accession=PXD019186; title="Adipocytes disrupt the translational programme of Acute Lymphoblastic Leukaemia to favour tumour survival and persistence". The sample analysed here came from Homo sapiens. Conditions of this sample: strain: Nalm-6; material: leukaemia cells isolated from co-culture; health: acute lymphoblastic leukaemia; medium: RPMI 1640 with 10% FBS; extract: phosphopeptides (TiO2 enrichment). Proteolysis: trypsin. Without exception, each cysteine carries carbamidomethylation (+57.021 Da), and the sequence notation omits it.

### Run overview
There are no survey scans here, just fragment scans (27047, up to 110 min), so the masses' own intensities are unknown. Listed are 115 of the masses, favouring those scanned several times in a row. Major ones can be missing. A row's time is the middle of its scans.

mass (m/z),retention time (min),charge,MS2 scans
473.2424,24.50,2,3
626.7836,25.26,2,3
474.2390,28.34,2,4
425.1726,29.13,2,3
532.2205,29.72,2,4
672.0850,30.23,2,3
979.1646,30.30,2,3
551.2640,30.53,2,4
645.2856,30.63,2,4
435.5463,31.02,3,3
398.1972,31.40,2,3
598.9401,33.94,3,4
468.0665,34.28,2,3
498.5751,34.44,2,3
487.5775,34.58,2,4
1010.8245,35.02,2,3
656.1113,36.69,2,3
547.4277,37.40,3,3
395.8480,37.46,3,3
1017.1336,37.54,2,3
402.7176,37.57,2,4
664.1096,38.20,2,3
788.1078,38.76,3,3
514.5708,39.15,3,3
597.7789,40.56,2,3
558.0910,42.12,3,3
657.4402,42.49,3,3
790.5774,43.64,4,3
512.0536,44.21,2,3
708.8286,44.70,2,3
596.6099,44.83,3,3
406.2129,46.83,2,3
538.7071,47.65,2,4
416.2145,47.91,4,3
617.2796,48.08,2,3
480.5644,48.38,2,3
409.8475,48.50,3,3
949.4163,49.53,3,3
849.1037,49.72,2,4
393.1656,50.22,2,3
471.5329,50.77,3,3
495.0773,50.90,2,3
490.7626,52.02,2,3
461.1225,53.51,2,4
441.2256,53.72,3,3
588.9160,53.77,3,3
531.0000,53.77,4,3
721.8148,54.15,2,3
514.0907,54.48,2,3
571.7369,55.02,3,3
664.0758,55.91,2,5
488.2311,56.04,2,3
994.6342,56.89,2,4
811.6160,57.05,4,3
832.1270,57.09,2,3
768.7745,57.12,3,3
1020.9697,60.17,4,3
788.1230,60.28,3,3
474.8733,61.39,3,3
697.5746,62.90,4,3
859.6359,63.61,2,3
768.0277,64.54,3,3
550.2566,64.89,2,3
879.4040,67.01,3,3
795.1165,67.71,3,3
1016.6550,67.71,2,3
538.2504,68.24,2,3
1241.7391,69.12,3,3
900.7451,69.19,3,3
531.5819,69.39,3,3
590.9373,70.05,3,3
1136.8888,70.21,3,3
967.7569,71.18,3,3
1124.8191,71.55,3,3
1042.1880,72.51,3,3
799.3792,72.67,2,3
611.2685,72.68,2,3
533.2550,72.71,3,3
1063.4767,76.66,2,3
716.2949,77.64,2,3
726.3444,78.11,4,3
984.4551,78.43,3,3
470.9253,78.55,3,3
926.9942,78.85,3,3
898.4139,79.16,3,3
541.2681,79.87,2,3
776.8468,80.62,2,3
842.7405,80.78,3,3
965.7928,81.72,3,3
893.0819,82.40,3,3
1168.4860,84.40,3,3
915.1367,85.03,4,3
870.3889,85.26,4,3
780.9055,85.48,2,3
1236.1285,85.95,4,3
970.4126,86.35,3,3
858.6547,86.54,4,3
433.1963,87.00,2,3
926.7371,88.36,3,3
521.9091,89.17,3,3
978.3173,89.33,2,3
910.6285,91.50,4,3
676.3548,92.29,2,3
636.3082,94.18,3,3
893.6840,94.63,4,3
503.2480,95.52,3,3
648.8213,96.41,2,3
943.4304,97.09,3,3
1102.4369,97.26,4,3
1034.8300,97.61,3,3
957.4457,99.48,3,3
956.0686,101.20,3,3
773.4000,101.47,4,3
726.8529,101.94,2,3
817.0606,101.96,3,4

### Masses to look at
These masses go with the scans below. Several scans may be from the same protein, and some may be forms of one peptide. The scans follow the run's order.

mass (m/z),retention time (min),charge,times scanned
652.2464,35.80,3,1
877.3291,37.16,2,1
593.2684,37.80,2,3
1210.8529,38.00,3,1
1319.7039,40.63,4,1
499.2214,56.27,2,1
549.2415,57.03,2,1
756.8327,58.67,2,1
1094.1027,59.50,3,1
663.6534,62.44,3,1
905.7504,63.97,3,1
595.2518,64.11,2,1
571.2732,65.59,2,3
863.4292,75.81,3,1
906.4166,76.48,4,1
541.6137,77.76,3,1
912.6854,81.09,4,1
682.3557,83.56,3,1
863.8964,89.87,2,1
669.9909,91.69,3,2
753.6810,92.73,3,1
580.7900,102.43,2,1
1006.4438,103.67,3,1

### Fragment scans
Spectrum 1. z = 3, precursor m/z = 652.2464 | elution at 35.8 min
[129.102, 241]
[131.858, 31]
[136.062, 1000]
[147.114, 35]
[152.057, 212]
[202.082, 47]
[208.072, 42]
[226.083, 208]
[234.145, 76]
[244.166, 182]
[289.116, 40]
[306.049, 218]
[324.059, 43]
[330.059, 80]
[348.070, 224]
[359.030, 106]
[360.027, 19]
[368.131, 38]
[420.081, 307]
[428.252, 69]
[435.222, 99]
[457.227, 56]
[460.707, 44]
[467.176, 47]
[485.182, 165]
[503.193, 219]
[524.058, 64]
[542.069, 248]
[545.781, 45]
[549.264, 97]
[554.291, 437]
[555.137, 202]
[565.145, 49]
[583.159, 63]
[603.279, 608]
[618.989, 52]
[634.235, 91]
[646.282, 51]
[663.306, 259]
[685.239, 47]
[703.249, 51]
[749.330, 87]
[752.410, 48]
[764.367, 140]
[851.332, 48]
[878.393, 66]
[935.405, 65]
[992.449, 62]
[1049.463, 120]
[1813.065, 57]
Top hit: MS(ph)GGSTMSSGGGNTNNSNSK
Probability: 55%
Lower-ranked matches: MSGGS(ph)TMSSGGGNTNNSNSK (confidence 30%); MSGGST(ph)MSSGGGNTNNSNSK (confidence 10%)
The site of the modification is ambiguous.
Ions assigned (best match): 129.102 [y1-H2O]; 147.114 [y1]; 202.082 [internal GGS]; 234.145 [y2]; 289.116 [internal SNS]; 435.222 [y4]; 503.193 [b6-H3PO4]; 549.264 [y5]; 583.159 [b6-H2O]; 634.235 [b7-H3PO4]; 646.282 [y6-NH3]; 663.306 [y6]; 764.367 [y7]; 878.393 [y8]; 935.405 [y9]; 992.449 [y10]; 1049.463 [y11]

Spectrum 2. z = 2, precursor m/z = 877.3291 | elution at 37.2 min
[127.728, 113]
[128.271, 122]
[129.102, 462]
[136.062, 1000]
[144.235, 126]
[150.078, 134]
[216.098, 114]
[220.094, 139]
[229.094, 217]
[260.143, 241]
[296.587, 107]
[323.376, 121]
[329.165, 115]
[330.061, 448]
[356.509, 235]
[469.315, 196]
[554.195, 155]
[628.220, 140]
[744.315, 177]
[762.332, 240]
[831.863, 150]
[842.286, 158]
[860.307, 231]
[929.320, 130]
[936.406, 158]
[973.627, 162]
Top hit: KMS(ph)GGSTMSSGGGNTNNS
Probability: 65%
Lower-ranked matches: KMSGGS(ph)TMSSGGGNTNNS (confidence 20%); other (confidence 15%)
The site of the modification is ambiguous.
Ions assigned (best match): 220.094 [y2]; 229.094 [internal GGN]; 260.143 [b2]; 329.165 [b3-H3PO4]; 628.220 [b6]; 762.332 [b8-H3PO4]; 842.286 [b8-H2O]; 860.307 [b8]; 929.320 [b9-H2O]; 936.406 [b10-H3PO4]

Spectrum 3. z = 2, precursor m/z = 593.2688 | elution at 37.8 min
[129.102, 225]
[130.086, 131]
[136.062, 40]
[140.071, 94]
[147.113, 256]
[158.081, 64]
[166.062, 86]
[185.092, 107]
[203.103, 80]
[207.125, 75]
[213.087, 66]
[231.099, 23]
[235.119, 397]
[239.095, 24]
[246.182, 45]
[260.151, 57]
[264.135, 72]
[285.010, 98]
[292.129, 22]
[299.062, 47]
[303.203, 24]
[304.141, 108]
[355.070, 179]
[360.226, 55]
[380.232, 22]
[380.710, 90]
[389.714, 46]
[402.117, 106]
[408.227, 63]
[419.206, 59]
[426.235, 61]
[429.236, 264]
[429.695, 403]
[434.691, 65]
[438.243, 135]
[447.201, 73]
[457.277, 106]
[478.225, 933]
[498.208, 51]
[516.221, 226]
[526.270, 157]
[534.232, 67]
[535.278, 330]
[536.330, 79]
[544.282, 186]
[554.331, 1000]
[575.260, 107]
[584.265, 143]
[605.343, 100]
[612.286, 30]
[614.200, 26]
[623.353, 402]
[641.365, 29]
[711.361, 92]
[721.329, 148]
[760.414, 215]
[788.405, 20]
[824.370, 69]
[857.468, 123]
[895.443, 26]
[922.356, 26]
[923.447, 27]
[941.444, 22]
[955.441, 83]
Top hit: ETPHS(ph)PPGGVK
Probability: 99%
Ions assigned: 129.102 [y1-H2O]; 130.086 [y1-NH3]; 147.113 [y1]; 203.103 [a2]; 207.125 [internal PH-CO]; 213.087 [b2-H2O]; 231.099 [b2]; 235.119 [internal PH]; 246.182 [y2]; 303.203 [y3]; 360.226 [y4]; 380.710 [y8-H3PO4(2+)]; 402.117 [internal PHS(ph)]; 408.227 [internal PPGGV]; 429.236 [y9-H3PO4(2+)]; 429.695 [y8(2+)]; 447.201 [b4-H2O]; 457.277 [y5]; 478.225 [y9(2+)]; 534.232 [b5-H3PO4]; 544.282 [precursor-H3PO4(2+)]; 554.331 [y6]; 584.265 [precursor-H2O(2+)]; 614.200 [b5-H2O]; 623.353 [y7-H3PO4]; 721.329 [y7]; 760.414 [y8-H3PO4]; 857.468 [y9-H3PO4]; 922.356 [b9-H2O]; 941.444 [b10-H3PO4]; 955.441 [y9]

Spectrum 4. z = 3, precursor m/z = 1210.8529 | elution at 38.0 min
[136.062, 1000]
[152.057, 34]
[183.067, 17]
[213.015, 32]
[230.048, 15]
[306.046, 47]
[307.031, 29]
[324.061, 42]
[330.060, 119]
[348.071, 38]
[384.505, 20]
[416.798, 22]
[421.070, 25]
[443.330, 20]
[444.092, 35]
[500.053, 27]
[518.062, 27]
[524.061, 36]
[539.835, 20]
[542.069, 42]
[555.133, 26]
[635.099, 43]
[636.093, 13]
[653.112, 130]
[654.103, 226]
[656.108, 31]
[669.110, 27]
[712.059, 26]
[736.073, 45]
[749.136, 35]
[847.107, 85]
Top hit: none found

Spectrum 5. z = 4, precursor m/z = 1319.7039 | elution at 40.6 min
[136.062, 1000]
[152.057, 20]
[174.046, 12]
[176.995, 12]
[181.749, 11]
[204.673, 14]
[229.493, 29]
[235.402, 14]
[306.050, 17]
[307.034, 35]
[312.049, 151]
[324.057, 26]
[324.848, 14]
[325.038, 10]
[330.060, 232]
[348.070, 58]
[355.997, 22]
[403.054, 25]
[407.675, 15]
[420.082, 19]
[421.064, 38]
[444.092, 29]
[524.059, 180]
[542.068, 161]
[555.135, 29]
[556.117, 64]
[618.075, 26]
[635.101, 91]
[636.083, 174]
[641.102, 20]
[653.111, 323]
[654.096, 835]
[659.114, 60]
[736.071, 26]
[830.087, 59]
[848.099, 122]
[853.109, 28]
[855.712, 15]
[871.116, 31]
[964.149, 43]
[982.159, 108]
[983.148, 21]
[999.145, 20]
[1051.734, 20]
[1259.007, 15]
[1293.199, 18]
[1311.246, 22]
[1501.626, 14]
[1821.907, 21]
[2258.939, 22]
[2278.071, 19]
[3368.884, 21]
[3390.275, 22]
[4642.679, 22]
Top hit: no reliable match

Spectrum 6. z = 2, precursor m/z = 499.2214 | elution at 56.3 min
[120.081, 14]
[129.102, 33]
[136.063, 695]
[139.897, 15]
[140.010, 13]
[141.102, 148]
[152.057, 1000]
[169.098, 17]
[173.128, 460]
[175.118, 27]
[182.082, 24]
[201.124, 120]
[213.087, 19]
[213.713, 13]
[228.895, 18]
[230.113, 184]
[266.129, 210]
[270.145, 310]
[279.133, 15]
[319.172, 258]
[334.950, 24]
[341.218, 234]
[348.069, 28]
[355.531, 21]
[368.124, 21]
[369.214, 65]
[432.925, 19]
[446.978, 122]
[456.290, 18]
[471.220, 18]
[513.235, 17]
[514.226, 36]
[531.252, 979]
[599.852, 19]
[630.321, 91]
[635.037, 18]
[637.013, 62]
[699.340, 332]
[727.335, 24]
Top hit: SLS(ph)VPDSGR
Probability: 99%
Ions assigned: 173.128 [a2]; 175.118 [y1]; 201.124 [b2]; 213.087 [internal PD]; 266.129 [y5(2+)]; 270.145 [b3-H3PO4]; 319.172 [y3]; 368.124 [b3]; 369.214 [b4-H3PO4]; 513.235 [y5-H2O]; 514.226 [y5-NH3]; 531.252 [y5]; 630.321 [y6]; 699.340 [y7-H3PO4]

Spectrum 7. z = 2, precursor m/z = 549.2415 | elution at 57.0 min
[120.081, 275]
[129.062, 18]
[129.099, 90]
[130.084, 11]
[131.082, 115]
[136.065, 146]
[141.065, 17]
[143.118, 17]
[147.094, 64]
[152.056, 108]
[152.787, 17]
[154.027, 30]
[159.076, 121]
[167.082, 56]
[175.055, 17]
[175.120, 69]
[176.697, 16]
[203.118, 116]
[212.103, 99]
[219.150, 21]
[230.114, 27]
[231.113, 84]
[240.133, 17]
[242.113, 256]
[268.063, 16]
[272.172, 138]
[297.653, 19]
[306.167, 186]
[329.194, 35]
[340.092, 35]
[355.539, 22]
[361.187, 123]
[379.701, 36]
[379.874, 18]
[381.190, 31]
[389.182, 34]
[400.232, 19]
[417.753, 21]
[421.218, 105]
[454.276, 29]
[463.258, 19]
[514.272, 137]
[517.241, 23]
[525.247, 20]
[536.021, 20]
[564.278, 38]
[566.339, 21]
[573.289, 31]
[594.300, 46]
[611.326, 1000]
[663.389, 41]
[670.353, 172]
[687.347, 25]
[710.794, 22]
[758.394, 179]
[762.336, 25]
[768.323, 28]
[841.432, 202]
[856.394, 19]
Top hit: SAT(ph)FPNAGPR
Probability: 99%
Ions assigned: 120.081 [Imm-F]; 131.082 [a2]; 141.065 [b2-H2O]; 159.076 [b2]; 175.120 [y1]; 212.103 [internal PN]; 242.113 [b3-H3PO4]; 272.172 [y2]; 297.653 [y6-NH3(2+)]; 306.167 [y6(2+)]; 329.194 [y3]; 340.092 [b3]; 379.701 [y7(2+)]; 389.182 [b4-H3PO4]; 400.232 [y4]; 421.218 [y8-H3PO4(2+)]; 514.272 [y5]; 594.300 [y6-NH3]; 611.326 [y6]; 758.394 [y7]; 841.432 [y8-H3PO4]

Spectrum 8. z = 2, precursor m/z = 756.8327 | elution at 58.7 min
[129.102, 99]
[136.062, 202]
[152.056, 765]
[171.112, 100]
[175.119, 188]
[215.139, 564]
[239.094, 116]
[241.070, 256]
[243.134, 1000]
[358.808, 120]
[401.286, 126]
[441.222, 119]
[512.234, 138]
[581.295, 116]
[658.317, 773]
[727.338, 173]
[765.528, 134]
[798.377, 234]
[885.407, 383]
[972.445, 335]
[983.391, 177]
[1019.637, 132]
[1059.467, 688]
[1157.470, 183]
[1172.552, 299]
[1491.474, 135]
Top hit: LELSSSAS(ph)PQEER
Probability: 99%
Ions assigned: 175.119 [y1]; 215.139 [a2]; 243.134 [b2]; 658.317 [y5]; 727.338 [y6-H3PO4]; 798.377 [y7-H3PO4]; 885.407 [y8-H3PO4]; 972.445 [y9-H3PO4]; 983.391 [y8]; 1059.467 [y10-H3PO4]; 1172.552 [y11-H3PO4]

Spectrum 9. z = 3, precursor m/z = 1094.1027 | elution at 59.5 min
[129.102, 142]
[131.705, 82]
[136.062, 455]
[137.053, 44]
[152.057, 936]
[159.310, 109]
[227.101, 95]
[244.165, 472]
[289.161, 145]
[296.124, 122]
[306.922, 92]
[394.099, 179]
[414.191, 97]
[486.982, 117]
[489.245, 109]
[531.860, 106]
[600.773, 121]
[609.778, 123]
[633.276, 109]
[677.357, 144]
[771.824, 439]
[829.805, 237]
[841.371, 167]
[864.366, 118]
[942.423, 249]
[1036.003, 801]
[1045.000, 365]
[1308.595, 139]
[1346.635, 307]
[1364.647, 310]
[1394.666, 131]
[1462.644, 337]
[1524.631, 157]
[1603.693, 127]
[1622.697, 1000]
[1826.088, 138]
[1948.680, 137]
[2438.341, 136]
Top hit: SSEEVDGQHPAQEEVPES(ph)PQTS(ph)GPEAENR
Probability: 55%
Lower-ranked matches: other (confidence 45%)
Ions assigned: 289.161 [y2]; 394.099 [internal PES(ph)]; 489.245 [y4]; 633.276 [b12(2+)]; 829.805 [y14(2+)]; 841.371 [y8-H3PO4]; 942.423 [y9-H3PO4]; 1622.697 [b15]

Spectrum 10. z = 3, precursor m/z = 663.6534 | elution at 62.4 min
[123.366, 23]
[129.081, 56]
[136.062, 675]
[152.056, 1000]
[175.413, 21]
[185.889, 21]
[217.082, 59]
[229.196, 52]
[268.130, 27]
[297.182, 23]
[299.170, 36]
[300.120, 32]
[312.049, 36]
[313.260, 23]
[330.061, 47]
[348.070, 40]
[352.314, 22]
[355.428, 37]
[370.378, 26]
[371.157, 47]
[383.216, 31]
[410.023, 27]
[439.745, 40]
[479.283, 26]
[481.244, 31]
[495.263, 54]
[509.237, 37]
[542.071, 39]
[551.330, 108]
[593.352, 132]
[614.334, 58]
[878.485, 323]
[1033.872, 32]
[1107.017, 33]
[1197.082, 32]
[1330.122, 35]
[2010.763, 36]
Top hit: TDTAVQATGS(ph)VPSTPIAHR
Probability: 30%
Lower-ranked matches: TDT(ph)AVQATGSVPSTPIAHR (confidence 20%); TDTAVQAT(ph)GSVPSTPIAHR (confidence 15%); other (confidence 35%)
The site of the modification is ambiguous.
Ions assigned (best match): 217.082 [b2]; 297.182 [y5(2+)]; 299.170 [internal AVQ]; 300.120 [b3-H2O]; 371.157 [b4-H2O]; 383.216 [y3]; 439.745 [y8(2+)]; 593.352 [y5]; 878.485 [y8]

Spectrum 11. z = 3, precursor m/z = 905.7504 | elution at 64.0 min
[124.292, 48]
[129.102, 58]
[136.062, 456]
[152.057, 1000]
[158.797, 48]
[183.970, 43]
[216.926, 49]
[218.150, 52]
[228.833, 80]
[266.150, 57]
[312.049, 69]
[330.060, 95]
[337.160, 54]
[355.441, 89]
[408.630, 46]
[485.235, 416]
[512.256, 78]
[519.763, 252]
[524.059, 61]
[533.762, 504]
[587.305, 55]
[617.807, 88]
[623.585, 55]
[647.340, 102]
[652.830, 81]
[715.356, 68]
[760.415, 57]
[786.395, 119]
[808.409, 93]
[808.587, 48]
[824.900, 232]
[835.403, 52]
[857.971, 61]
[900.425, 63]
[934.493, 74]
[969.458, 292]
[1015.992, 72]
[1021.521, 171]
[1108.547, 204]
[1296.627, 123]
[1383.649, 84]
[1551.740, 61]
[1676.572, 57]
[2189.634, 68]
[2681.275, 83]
Top hit: unidentified

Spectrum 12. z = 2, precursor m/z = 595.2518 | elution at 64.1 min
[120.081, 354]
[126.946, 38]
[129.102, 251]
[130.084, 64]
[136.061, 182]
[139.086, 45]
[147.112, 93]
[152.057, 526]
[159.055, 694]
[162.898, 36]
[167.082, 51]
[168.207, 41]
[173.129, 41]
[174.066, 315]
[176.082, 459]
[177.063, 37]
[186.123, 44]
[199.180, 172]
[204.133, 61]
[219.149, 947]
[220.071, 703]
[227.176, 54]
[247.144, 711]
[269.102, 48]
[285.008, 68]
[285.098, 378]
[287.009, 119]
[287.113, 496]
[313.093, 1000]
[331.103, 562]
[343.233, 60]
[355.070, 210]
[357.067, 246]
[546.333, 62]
Top hit: no reliable match

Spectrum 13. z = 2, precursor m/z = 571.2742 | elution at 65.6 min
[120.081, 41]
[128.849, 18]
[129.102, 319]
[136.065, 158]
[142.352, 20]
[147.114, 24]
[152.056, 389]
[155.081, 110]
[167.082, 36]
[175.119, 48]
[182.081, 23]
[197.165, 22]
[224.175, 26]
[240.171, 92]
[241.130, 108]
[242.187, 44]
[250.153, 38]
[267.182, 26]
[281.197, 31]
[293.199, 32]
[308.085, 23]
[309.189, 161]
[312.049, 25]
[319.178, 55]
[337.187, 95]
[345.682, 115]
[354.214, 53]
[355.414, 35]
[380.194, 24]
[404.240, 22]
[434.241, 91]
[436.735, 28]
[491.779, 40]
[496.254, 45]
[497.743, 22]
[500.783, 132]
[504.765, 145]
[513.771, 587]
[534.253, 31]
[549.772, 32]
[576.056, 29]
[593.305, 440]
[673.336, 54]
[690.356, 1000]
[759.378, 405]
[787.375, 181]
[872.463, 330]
Top hit: no confident match

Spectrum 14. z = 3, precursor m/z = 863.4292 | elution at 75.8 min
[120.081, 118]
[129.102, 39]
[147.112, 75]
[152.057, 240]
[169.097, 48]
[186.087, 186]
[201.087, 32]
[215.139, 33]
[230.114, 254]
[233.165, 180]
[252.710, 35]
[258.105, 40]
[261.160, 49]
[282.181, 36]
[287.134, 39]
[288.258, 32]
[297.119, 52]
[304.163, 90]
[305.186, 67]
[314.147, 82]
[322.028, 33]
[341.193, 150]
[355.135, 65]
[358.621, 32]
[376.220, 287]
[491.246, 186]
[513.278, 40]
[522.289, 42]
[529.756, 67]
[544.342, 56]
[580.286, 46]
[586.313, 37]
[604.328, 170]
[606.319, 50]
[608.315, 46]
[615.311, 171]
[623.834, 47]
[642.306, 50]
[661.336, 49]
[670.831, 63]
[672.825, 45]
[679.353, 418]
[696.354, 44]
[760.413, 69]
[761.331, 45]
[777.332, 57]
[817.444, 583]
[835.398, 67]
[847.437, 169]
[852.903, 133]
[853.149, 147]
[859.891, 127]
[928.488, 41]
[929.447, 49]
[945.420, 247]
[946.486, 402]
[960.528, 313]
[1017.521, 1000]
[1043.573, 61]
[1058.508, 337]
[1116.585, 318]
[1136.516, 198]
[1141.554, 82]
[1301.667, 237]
Top hit: SPRPTS(ph)APAITQGQVAEGGVLDASAK
Probability: 55%
Lower-ranked matches: SPRPT(ph)SAPAITQGQVAEGGVLDASAK (confidence 35%)
The site of the modification is ambiguous.
Ions assigned (best match): 129.102 [y1-H2O]; 147.112 [y1]; 169.097 [internal AP]; 186.087 [internal QG]; 201.087 [internal AE]; 215.139 [internal IT]; 230.114 [internal TQ]; 282.181 [internal PAI]; 287.134 [internal TQG]; 305.186 [y3]; 314.147 [internal QGQ]; 341.193 [b3]; 376.220 [y4]; 491.246 [y5]; 529.756 [b10(2+)]; 580.286 [b11(2+)]; 586.313 [y6-H2O]; 604.328 [y6]; 608.315 [b6-H3PO4]; 623.834 [b13-H3PO4(2+)]; 672.825 [b13(2+)]; 679.353 [b7-H3PO4]; 760.413 [y8]; 777.332 [b7]; 817.444 [y9]; 847.437 [b9-H3PO4]; 928.488 [y10-H2O]; 929.447 [y10-NH3]; 945.420 [b9]; 946.486 [y10]; 960.528 [b10-H3PO4]; 1017.521 [y11]; 1058.508 [b10]; 1116.585 [y12]; 1141.554 [b11-H2O]; 1301.667 [y14]

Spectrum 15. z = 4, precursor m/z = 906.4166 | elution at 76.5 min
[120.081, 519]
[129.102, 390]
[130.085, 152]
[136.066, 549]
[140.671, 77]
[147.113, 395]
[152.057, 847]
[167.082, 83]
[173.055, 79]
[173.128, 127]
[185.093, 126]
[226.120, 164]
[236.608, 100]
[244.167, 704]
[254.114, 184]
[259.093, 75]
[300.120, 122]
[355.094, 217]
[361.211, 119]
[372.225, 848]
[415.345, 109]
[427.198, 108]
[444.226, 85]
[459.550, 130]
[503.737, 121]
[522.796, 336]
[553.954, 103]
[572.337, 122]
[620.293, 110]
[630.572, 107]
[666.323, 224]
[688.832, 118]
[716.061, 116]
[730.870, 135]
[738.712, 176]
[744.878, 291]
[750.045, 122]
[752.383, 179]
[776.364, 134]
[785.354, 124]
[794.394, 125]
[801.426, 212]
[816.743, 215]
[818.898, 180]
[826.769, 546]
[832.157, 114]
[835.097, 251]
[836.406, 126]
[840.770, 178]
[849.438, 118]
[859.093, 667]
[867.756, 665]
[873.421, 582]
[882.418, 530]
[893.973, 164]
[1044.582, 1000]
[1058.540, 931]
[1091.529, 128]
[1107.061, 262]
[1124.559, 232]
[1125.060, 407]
Top hit: SPS(ph)PSKNDSFFTPDSNHNSLSQSTTGHLSLPQK
Probability: 55%
Lower-ranked matches: S(ph)PSPSKNDSFFTPDSNHNSLSQSTTGHLSLPQK (confidence 20%); other (confidence 25%)
The site of the modification is ambiguous.
Ions assigned (best match): 120.081 [Imm-F]; 129.102 [y1-H2O]; 130.085 [y1-NH3]; 147.113 [y1]; 167.082 [b2-H2O]; 185.093 [b2]; 254.114 [b3-H3PO4]; 361.211 [y10(3+)]; 372.225 [y3]; 572.337 [y5]; 750.045 [y21(3+)]; 849.438 [y16(2+)]; 1124.559 [y21(2+)]; 1125.060 [y21(2+) M+1]

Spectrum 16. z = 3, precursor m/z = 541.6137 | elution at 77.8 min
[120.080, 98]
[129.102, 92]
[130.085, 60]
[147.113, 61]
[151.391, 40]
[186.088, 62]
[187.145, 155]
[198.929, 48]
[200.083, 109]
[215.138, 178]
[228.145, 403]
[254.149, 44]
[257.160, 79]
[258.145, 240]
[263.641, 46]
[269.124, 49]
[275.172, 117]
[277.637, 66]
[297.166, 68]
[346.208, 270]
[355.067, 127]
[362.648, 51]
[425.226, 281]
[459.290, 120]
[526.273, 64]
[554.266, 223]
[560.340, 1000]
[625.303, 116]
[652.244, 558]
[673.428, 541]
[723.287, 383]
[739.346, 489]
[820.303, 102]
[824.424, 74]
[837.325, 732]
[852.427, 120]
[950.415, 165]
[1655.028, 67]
Top hit: RAS(ph)QEANLLTLAQK
Probability: 99%
Ions assigned: 129.102 [y1-H2O]; 130.085 [y1-NH3]; 147.113 [y1]; 186.088 [internal AN]; 187.145 [internal LT-CO]; 215.138 [internal LT]; 228.145 [b2]; 257.160 [y2-H2O]; 258.145 [y2-NH3]; 275.172 [y2]; 277.637 [b5-H3PO4(2+)]; 297.166 [b3-H3PO4]; 346.208 [y3]; 425.226 [b4-H3PO4]; 459.290 [y4]; 554.266 [b5-H3PO4]; 560.340 [y5]; 625.303 [b6-H3PO4]; 652.244 [b5]; 673.428 [y6]; 723.287 [b6]; 739.346 [b7-H3PO4]; 820.303 [b7-NH3]; 837.325 [b7]; 852.427 [b8-H3PO4]; 950.415 [b8]

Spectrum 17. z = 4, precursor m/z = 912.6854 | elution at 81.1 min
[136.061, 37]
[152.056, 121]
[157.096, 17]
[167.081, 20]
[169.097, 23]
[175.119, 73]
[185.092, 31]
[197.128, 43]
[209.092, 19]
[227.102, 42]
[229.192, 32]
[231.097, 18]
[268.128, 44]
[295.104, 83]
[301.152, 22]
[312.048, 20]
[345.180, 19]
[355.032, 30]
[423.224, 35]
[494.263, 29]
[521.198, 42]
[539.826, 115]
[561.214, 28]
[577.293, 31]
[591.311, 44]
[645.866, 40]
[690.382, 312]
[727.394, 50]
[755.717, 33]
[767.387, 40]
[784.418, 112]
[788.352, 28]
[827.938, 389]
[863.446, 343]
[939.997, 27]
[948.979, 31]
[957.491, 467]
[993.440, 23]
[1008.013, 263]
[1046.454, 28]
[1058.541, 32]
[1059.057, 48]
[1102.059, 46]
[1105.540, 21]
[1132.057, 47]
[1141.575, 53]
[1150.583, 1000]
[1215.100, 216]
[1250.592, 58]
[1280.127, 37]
Top hit: IT(ph)PEPAVSNTEEPSTTSTASNYPDVLTRPSLHR
Probability: 99%
Ions assigned: 157.096 [internal PS-CO]; 167.081 [internal PS-H2O]; 169.097 [internal PA]; 175.119 [y1]; 185.092 [internal PS]; 197.128 [b2-H3PO4]; 209.092 [internal PE-H2O]; 227.102 [internal PE]; 231.097 [internal TE]; 295.104 [b2]; 301.152 [internal VSN]; 423.224 [b4-H3PO4]; 521.198 [b4]; 539.826 [y9(2+)]; 591.311 [b6-H3PO4]; 645.866 [y11(2+)]; 690.382 [b7-H3PO4]; 727.394 [y12(2+)]; 767.387 [y21(3+)]; 784.418 [y13(2+)]; 788.352 [b7]; 827.938 [y14(2+)]; 863.446 [y15(2+)]; 948.979 [y17-NH3(2+)]; 957.491 [y17(2+)]; 1008.013 [y18(2+)]; 1058.541 [y19(2+)]; 1102.059 [y20(2+)]; 1141.575 [y21-H2O(2+)]; 1150.583 [y21(2+)]; 1215.100 [y22(2+)]; 1250.592 [b12-H3PO4]

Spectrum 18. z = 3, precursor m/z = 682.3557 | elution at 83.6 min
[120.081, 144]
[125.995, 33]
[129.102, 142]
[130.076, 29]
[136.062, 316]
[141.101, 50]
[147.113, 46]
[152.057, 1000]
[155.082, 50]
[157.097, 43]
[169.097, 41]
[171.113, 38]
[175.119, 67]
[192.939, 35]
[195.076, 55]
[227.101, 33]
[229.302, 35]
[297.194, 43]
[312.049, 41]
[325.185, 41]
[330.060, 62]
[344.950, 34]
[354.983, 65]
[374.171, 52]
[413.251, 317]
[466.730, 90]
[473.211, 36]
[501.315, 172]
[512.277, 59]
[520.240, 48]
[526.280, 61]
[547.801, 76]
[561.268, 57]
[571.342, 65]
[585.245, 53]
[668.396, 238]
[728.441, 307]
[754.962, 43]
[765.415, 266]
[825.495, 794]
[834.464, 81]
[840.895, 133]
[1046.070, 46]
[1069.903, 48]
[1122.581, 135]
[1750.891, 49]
Top hit: DS(ph)DKRPSLGLAPGGLAVVGR
Probability: 45%
Lower-ranked matches: DSDKRPS(ph)LGLAPGGLAVVGR (confidence 45%)
The site of the modification is ambiguous.
Ions assigned (best match): 175.119 [y1]; 325.185 [internal PGGL]; 413.251 [y9(2+)]; 501.315 [y5]; 526.280 [b10-H3PO4(2+)]; 728.441 [y8]; 825.495 [y9]; 1122.581 [b11-H3PO4]

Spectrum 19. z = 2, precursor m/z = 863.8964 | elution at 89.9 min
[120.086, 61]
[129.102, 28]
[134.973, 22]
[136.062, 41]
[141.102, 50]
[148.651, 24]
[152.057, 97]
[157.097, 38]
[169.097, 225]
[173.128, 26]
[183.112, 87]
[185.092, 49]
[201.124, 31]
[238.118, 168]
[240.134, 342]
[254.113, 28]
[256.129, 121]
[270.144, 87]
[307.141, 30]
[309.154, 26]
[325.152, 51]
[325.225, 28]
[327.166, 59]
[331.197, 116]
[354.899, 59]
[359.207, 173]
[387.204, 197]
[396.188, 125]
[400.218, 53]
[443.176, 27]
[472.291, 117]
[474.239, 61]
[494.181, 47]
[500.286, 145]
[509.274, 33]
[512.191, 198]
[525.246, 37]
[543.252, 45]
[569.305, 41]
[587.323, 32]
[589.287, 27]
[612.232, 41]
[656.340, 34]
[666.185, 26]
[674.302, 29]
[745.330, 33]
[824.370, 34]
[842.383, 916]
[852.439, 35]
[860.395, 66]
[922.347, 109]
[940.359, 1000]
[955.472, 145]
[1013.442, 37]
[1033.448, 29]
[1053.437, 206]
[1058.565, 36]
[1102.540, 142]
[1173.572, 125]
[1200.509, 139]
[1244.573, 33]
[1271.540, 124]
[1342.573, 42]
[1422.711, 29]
Top hit: LSSPAAFLPACNS(ph)PSK
Probability: 98%
Ions assigned: 129.102 [y1-H2O]; 141.102 [internal PA-CO]; 157.097 [internal SP-CO]; 169.097 [internal PA]; 173.128 [a2]; 183.112 [b2-H2O]; 185.092 [internal SP]; 201.124 [b2]; 238.118 [internal SPA-H2O]; 240.134 [internal PAA]; 256.129 [internal SPA]; 270.144 [b3-H2O]; 327.166 [internal SPAA]; 331.197 [y3]; 387.204 [internal PAAF]; 400.218 [y4-H3PO4]; 500.286 [internal PAAFL]; 509.274 [b6-H2O]; 612.232 [y5]; 656.340 [b7-H2O]; 674.302 [y6-H3PO4]; 745.330 [y7-H3PO4]; 842.383 [y8-H3PO4]; 922.347 [y8-H2O]; 940.359 [y8]; 955.472 [y9-H3PO4]; 1053.437 [y9]; 1102.540 [y10-H3PO4]; 1173.572 [y11-H3PO4]; 1200.509 [y10]; 1271.540 [y11]; 1342.573 [y12]

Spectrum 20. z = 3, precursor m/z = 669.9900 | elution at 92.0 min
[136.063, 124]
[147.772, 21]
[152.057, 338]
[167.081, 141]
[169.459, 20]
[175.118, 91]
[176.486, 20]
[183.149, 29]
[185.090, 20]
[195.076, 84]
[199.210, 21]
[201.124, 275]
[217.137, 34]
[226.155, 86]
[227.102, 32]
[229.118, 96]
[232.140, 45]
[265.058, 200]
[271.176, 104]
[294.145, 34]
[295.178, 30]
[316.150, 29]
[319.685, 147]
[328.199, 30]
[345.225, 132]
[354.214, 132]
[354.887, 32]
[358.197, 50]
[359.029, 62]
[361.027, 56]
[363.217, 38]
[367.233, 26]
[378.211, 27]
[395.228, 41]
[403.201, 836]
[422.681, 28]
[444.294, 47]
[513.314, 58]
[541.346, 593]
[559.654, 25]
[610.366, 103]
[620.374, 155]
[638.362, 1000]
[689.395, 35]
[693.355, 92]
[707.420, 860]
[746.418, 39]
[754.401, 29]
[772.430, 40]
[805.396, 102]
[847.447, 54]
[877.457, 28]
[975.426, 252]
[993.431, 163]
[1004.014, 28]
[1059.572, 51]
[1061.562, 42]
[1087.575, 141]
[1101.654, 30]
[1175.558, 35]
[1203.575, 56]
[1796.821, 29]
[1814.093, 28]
Top hit: DLSTS(ph)PKPSPIPS(ph)PVLGR
Probability: 65%
Lower-ranked matches: DLST(ph)SPKPSPIPS(ph)PVLGR (confidence 25%)
The site of the modification is ambiguous.
Ions assigned (best match): 167.081 [internal PS-H2O]; 175.118 [y1]; 185.090 [internal PS]; 201.124 [a2]; 226.155 [internal PK]; 229.118 [b2]; 232.140 [y2]; 265.058 [internal S(ph)P]; 271.176 [y5(2+)]; 316.150 [b3]; 328.199 [y3-NH3]; 345.225 [y3]; 354.214 [y7-H3PO4(2+)]; 367.233 [internal PVLG]; 395.228 [internal PSPI]; 403.201 [y7(2+)]; 444.294 [y4]; 541.346 [y5]; 610.366 [y6-H3PO4]; 620.374 [internal PKPSPI]; 707.420 [y7-H3PO4]; 805.396 [y7]; 975.426 [b9-H2O]; 993.431 [b9]; 1101.654 [y11-H3PO4]; 1203.575 [b11]

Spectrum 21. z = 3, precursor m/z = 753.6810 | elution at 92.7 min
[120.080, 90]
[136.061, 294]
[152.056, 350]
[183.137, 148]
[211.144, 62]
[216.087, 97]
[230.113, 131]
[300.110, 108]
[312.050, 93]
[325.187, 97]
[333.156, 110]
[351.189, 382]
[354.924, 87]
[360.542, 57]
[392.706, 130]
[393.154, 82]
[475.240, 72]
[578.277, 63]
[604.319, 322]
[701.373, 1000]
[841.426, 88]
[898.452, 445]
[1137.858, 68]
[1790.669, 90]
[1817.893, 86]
Top hit: FGQAATM(ox)EGIGAIGGT(ph)PPAFNR
Probability: 90%
Ions assigned: 120.080 [Imm-F]; 333.156 [b3]; 351.189 [y6(2+)]; 392.706 [y7-H3PO4(2+)]; 604.319 [y5]; 701.373 [y6]; 841.426 [y8-H3PO4]; 898.452 [y9-H3PO4]

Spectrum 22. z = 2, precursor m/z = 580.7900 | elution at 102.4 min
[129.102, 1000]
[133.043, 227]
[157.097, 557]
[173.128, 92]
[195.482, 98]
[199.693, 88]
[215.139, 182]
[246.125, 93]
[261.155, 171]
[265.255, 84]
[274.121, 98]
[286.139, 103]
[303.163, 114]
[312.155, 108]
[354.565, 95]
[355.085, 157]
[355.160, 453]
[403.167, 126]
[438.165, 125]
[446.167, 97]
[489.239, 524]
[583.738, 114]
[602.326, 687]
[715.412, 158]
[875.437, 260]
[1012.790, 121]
Top hit: (carb)-LECLLNNNK
Probability: 90%
Ions assigned: 129.102 [a1]; 133.043 [Imm-C(cam)]; 157.097 [b1]; 246.125 [internal CL-CO]; 261.155 [y2]; 274.121 [internal CL]; 286.139 [b2]; 446.167 [b3]; 489.239 [y4]; 602.326 [y5]; 715.412 [y6]; 875.437 [y7]

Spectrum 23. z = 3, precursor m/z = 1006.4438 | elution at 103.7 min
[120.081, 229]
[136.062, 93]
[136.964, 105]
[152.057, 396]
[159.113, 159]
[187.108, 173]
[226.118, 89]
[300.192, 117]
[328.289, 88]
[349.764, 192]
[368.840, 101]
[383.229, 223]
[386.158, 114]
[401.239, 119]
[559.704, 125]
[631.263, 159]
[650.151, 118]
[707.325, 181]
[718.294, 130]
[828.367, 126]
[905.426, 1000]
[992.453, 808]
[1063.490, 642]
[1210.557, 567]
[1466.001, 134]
Top hit: SVITYS(ph)PTTGTCQMSLFASPTSSEEQK
Probability: 50%
Lower-ranked matches: SVITYSPTTGTCQMS(ph)LFASPTSSEEQK (confidence 10%); SVITYSPT(ph)TGTCQMSLFASPTSSEEQK (confidence 5%); SVITYSPTT(ph)GTCQMSLFASPTSSEEQK (confidence 5%); other (confidence 30%)
The site of the modification is ambiguous.
Ions assigned (best match): 120.081 [Imm-F]; 159.113 [a2]; 187.108 [b2]; 300.192 [b3]; 383.229 [b4-H2O]; 401.239 [b4]; 707.325 [y6]; 828.367 [b7]; 905.426 [y8]; 992.453 [y9]; 1063.490 [y10]; 1210.557 [y11]

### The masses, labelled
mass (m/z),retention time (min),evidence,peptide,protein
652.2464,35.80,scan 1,MS(ph)GGSTMSSGGGNTNNSNSK (site uncertain),LDB1
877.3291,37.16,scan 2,KMS(ph)GGSTMSSGGGNTNNS (site uncertain),LDB1
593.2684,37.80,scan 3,ETPHS(ph)PPGGVK,RCSD1
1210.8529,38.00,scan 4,not assigned,-
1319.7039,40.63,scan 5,not assigned,-
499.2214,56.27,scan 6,SLS(ph)VPDSGR,GIGYF1
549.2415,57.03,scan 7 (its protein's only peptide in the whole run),SAT(ph)FPNAGPR,RALGPS2 (rests on one peptide)
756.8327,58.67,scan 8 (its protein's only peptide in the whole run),LELSSSAS(ph)PQEER,AMBRA1 (rests on one peptide)
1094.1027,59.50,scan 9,SSEEVDGQHPAQEEVPES(ph)PQTS(ph)GPEAENR (uncertain),"RCSD1, if the peptide is right"
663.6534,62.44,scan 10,TDTAVQATGS(ph)VPSTPIAHR (only a guess),"NDE1, if the peptide is right"
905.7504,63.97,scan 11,not assigned,-
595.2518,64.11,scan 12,not assigned,-
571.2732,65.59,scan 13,not assigned,-
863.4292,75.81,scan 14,SPRPTS(ph)APAITQGQVAEGGVLDASAK (site uncertain),EPB41
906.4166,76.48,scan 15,SPS(ph)PSKNDSFFTPDSNHNSLSQSTTGHLSLPQK (uncertain),"RPRD2, if the peptide is right"
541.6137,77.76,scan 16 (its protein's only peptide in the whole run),RAS(ph)QEANLLTLAQK,MIDEAS (rests on one peptide)
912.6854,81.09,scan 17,IT(ph)PEPAVSNTEEPSTTSTASNYPDVLTRPSLHR,NUP153
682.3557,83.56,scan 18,DS(ph)DKRPSLGLAPGGLAVVGR (site uncertain),WIZ
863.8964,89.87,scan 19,LSSPAAFLPACNS(ph)PSK,C2CD5
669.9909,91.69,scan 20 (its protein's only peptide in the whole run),DLSTS(ph)PKPSPIPS(ph)PVLGR (site uncertain),EHBP1 (rests on one peptide)
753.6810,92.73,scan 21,FGQAATM(ox)EGIGAIGGT(ph)PPAFNR,NONO
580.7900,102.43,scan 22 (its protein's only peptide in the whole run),(carb)-LECLLNNNK,DCAF7 (rests on one peptide)
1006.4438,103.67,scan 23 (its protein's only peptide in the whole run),SVITYS(ph)PTTGTCQMSLFASPTSSEEQK (uncertain),"ITGB3BP, if the peptide is right (rests on one peptide)"

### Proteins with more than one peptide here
- Scans 1 and 2: 2 peptides of LIM domain-binding protein 1 (LDB1, Q86U70). These scans cover residues 300-320 of its 411 residues.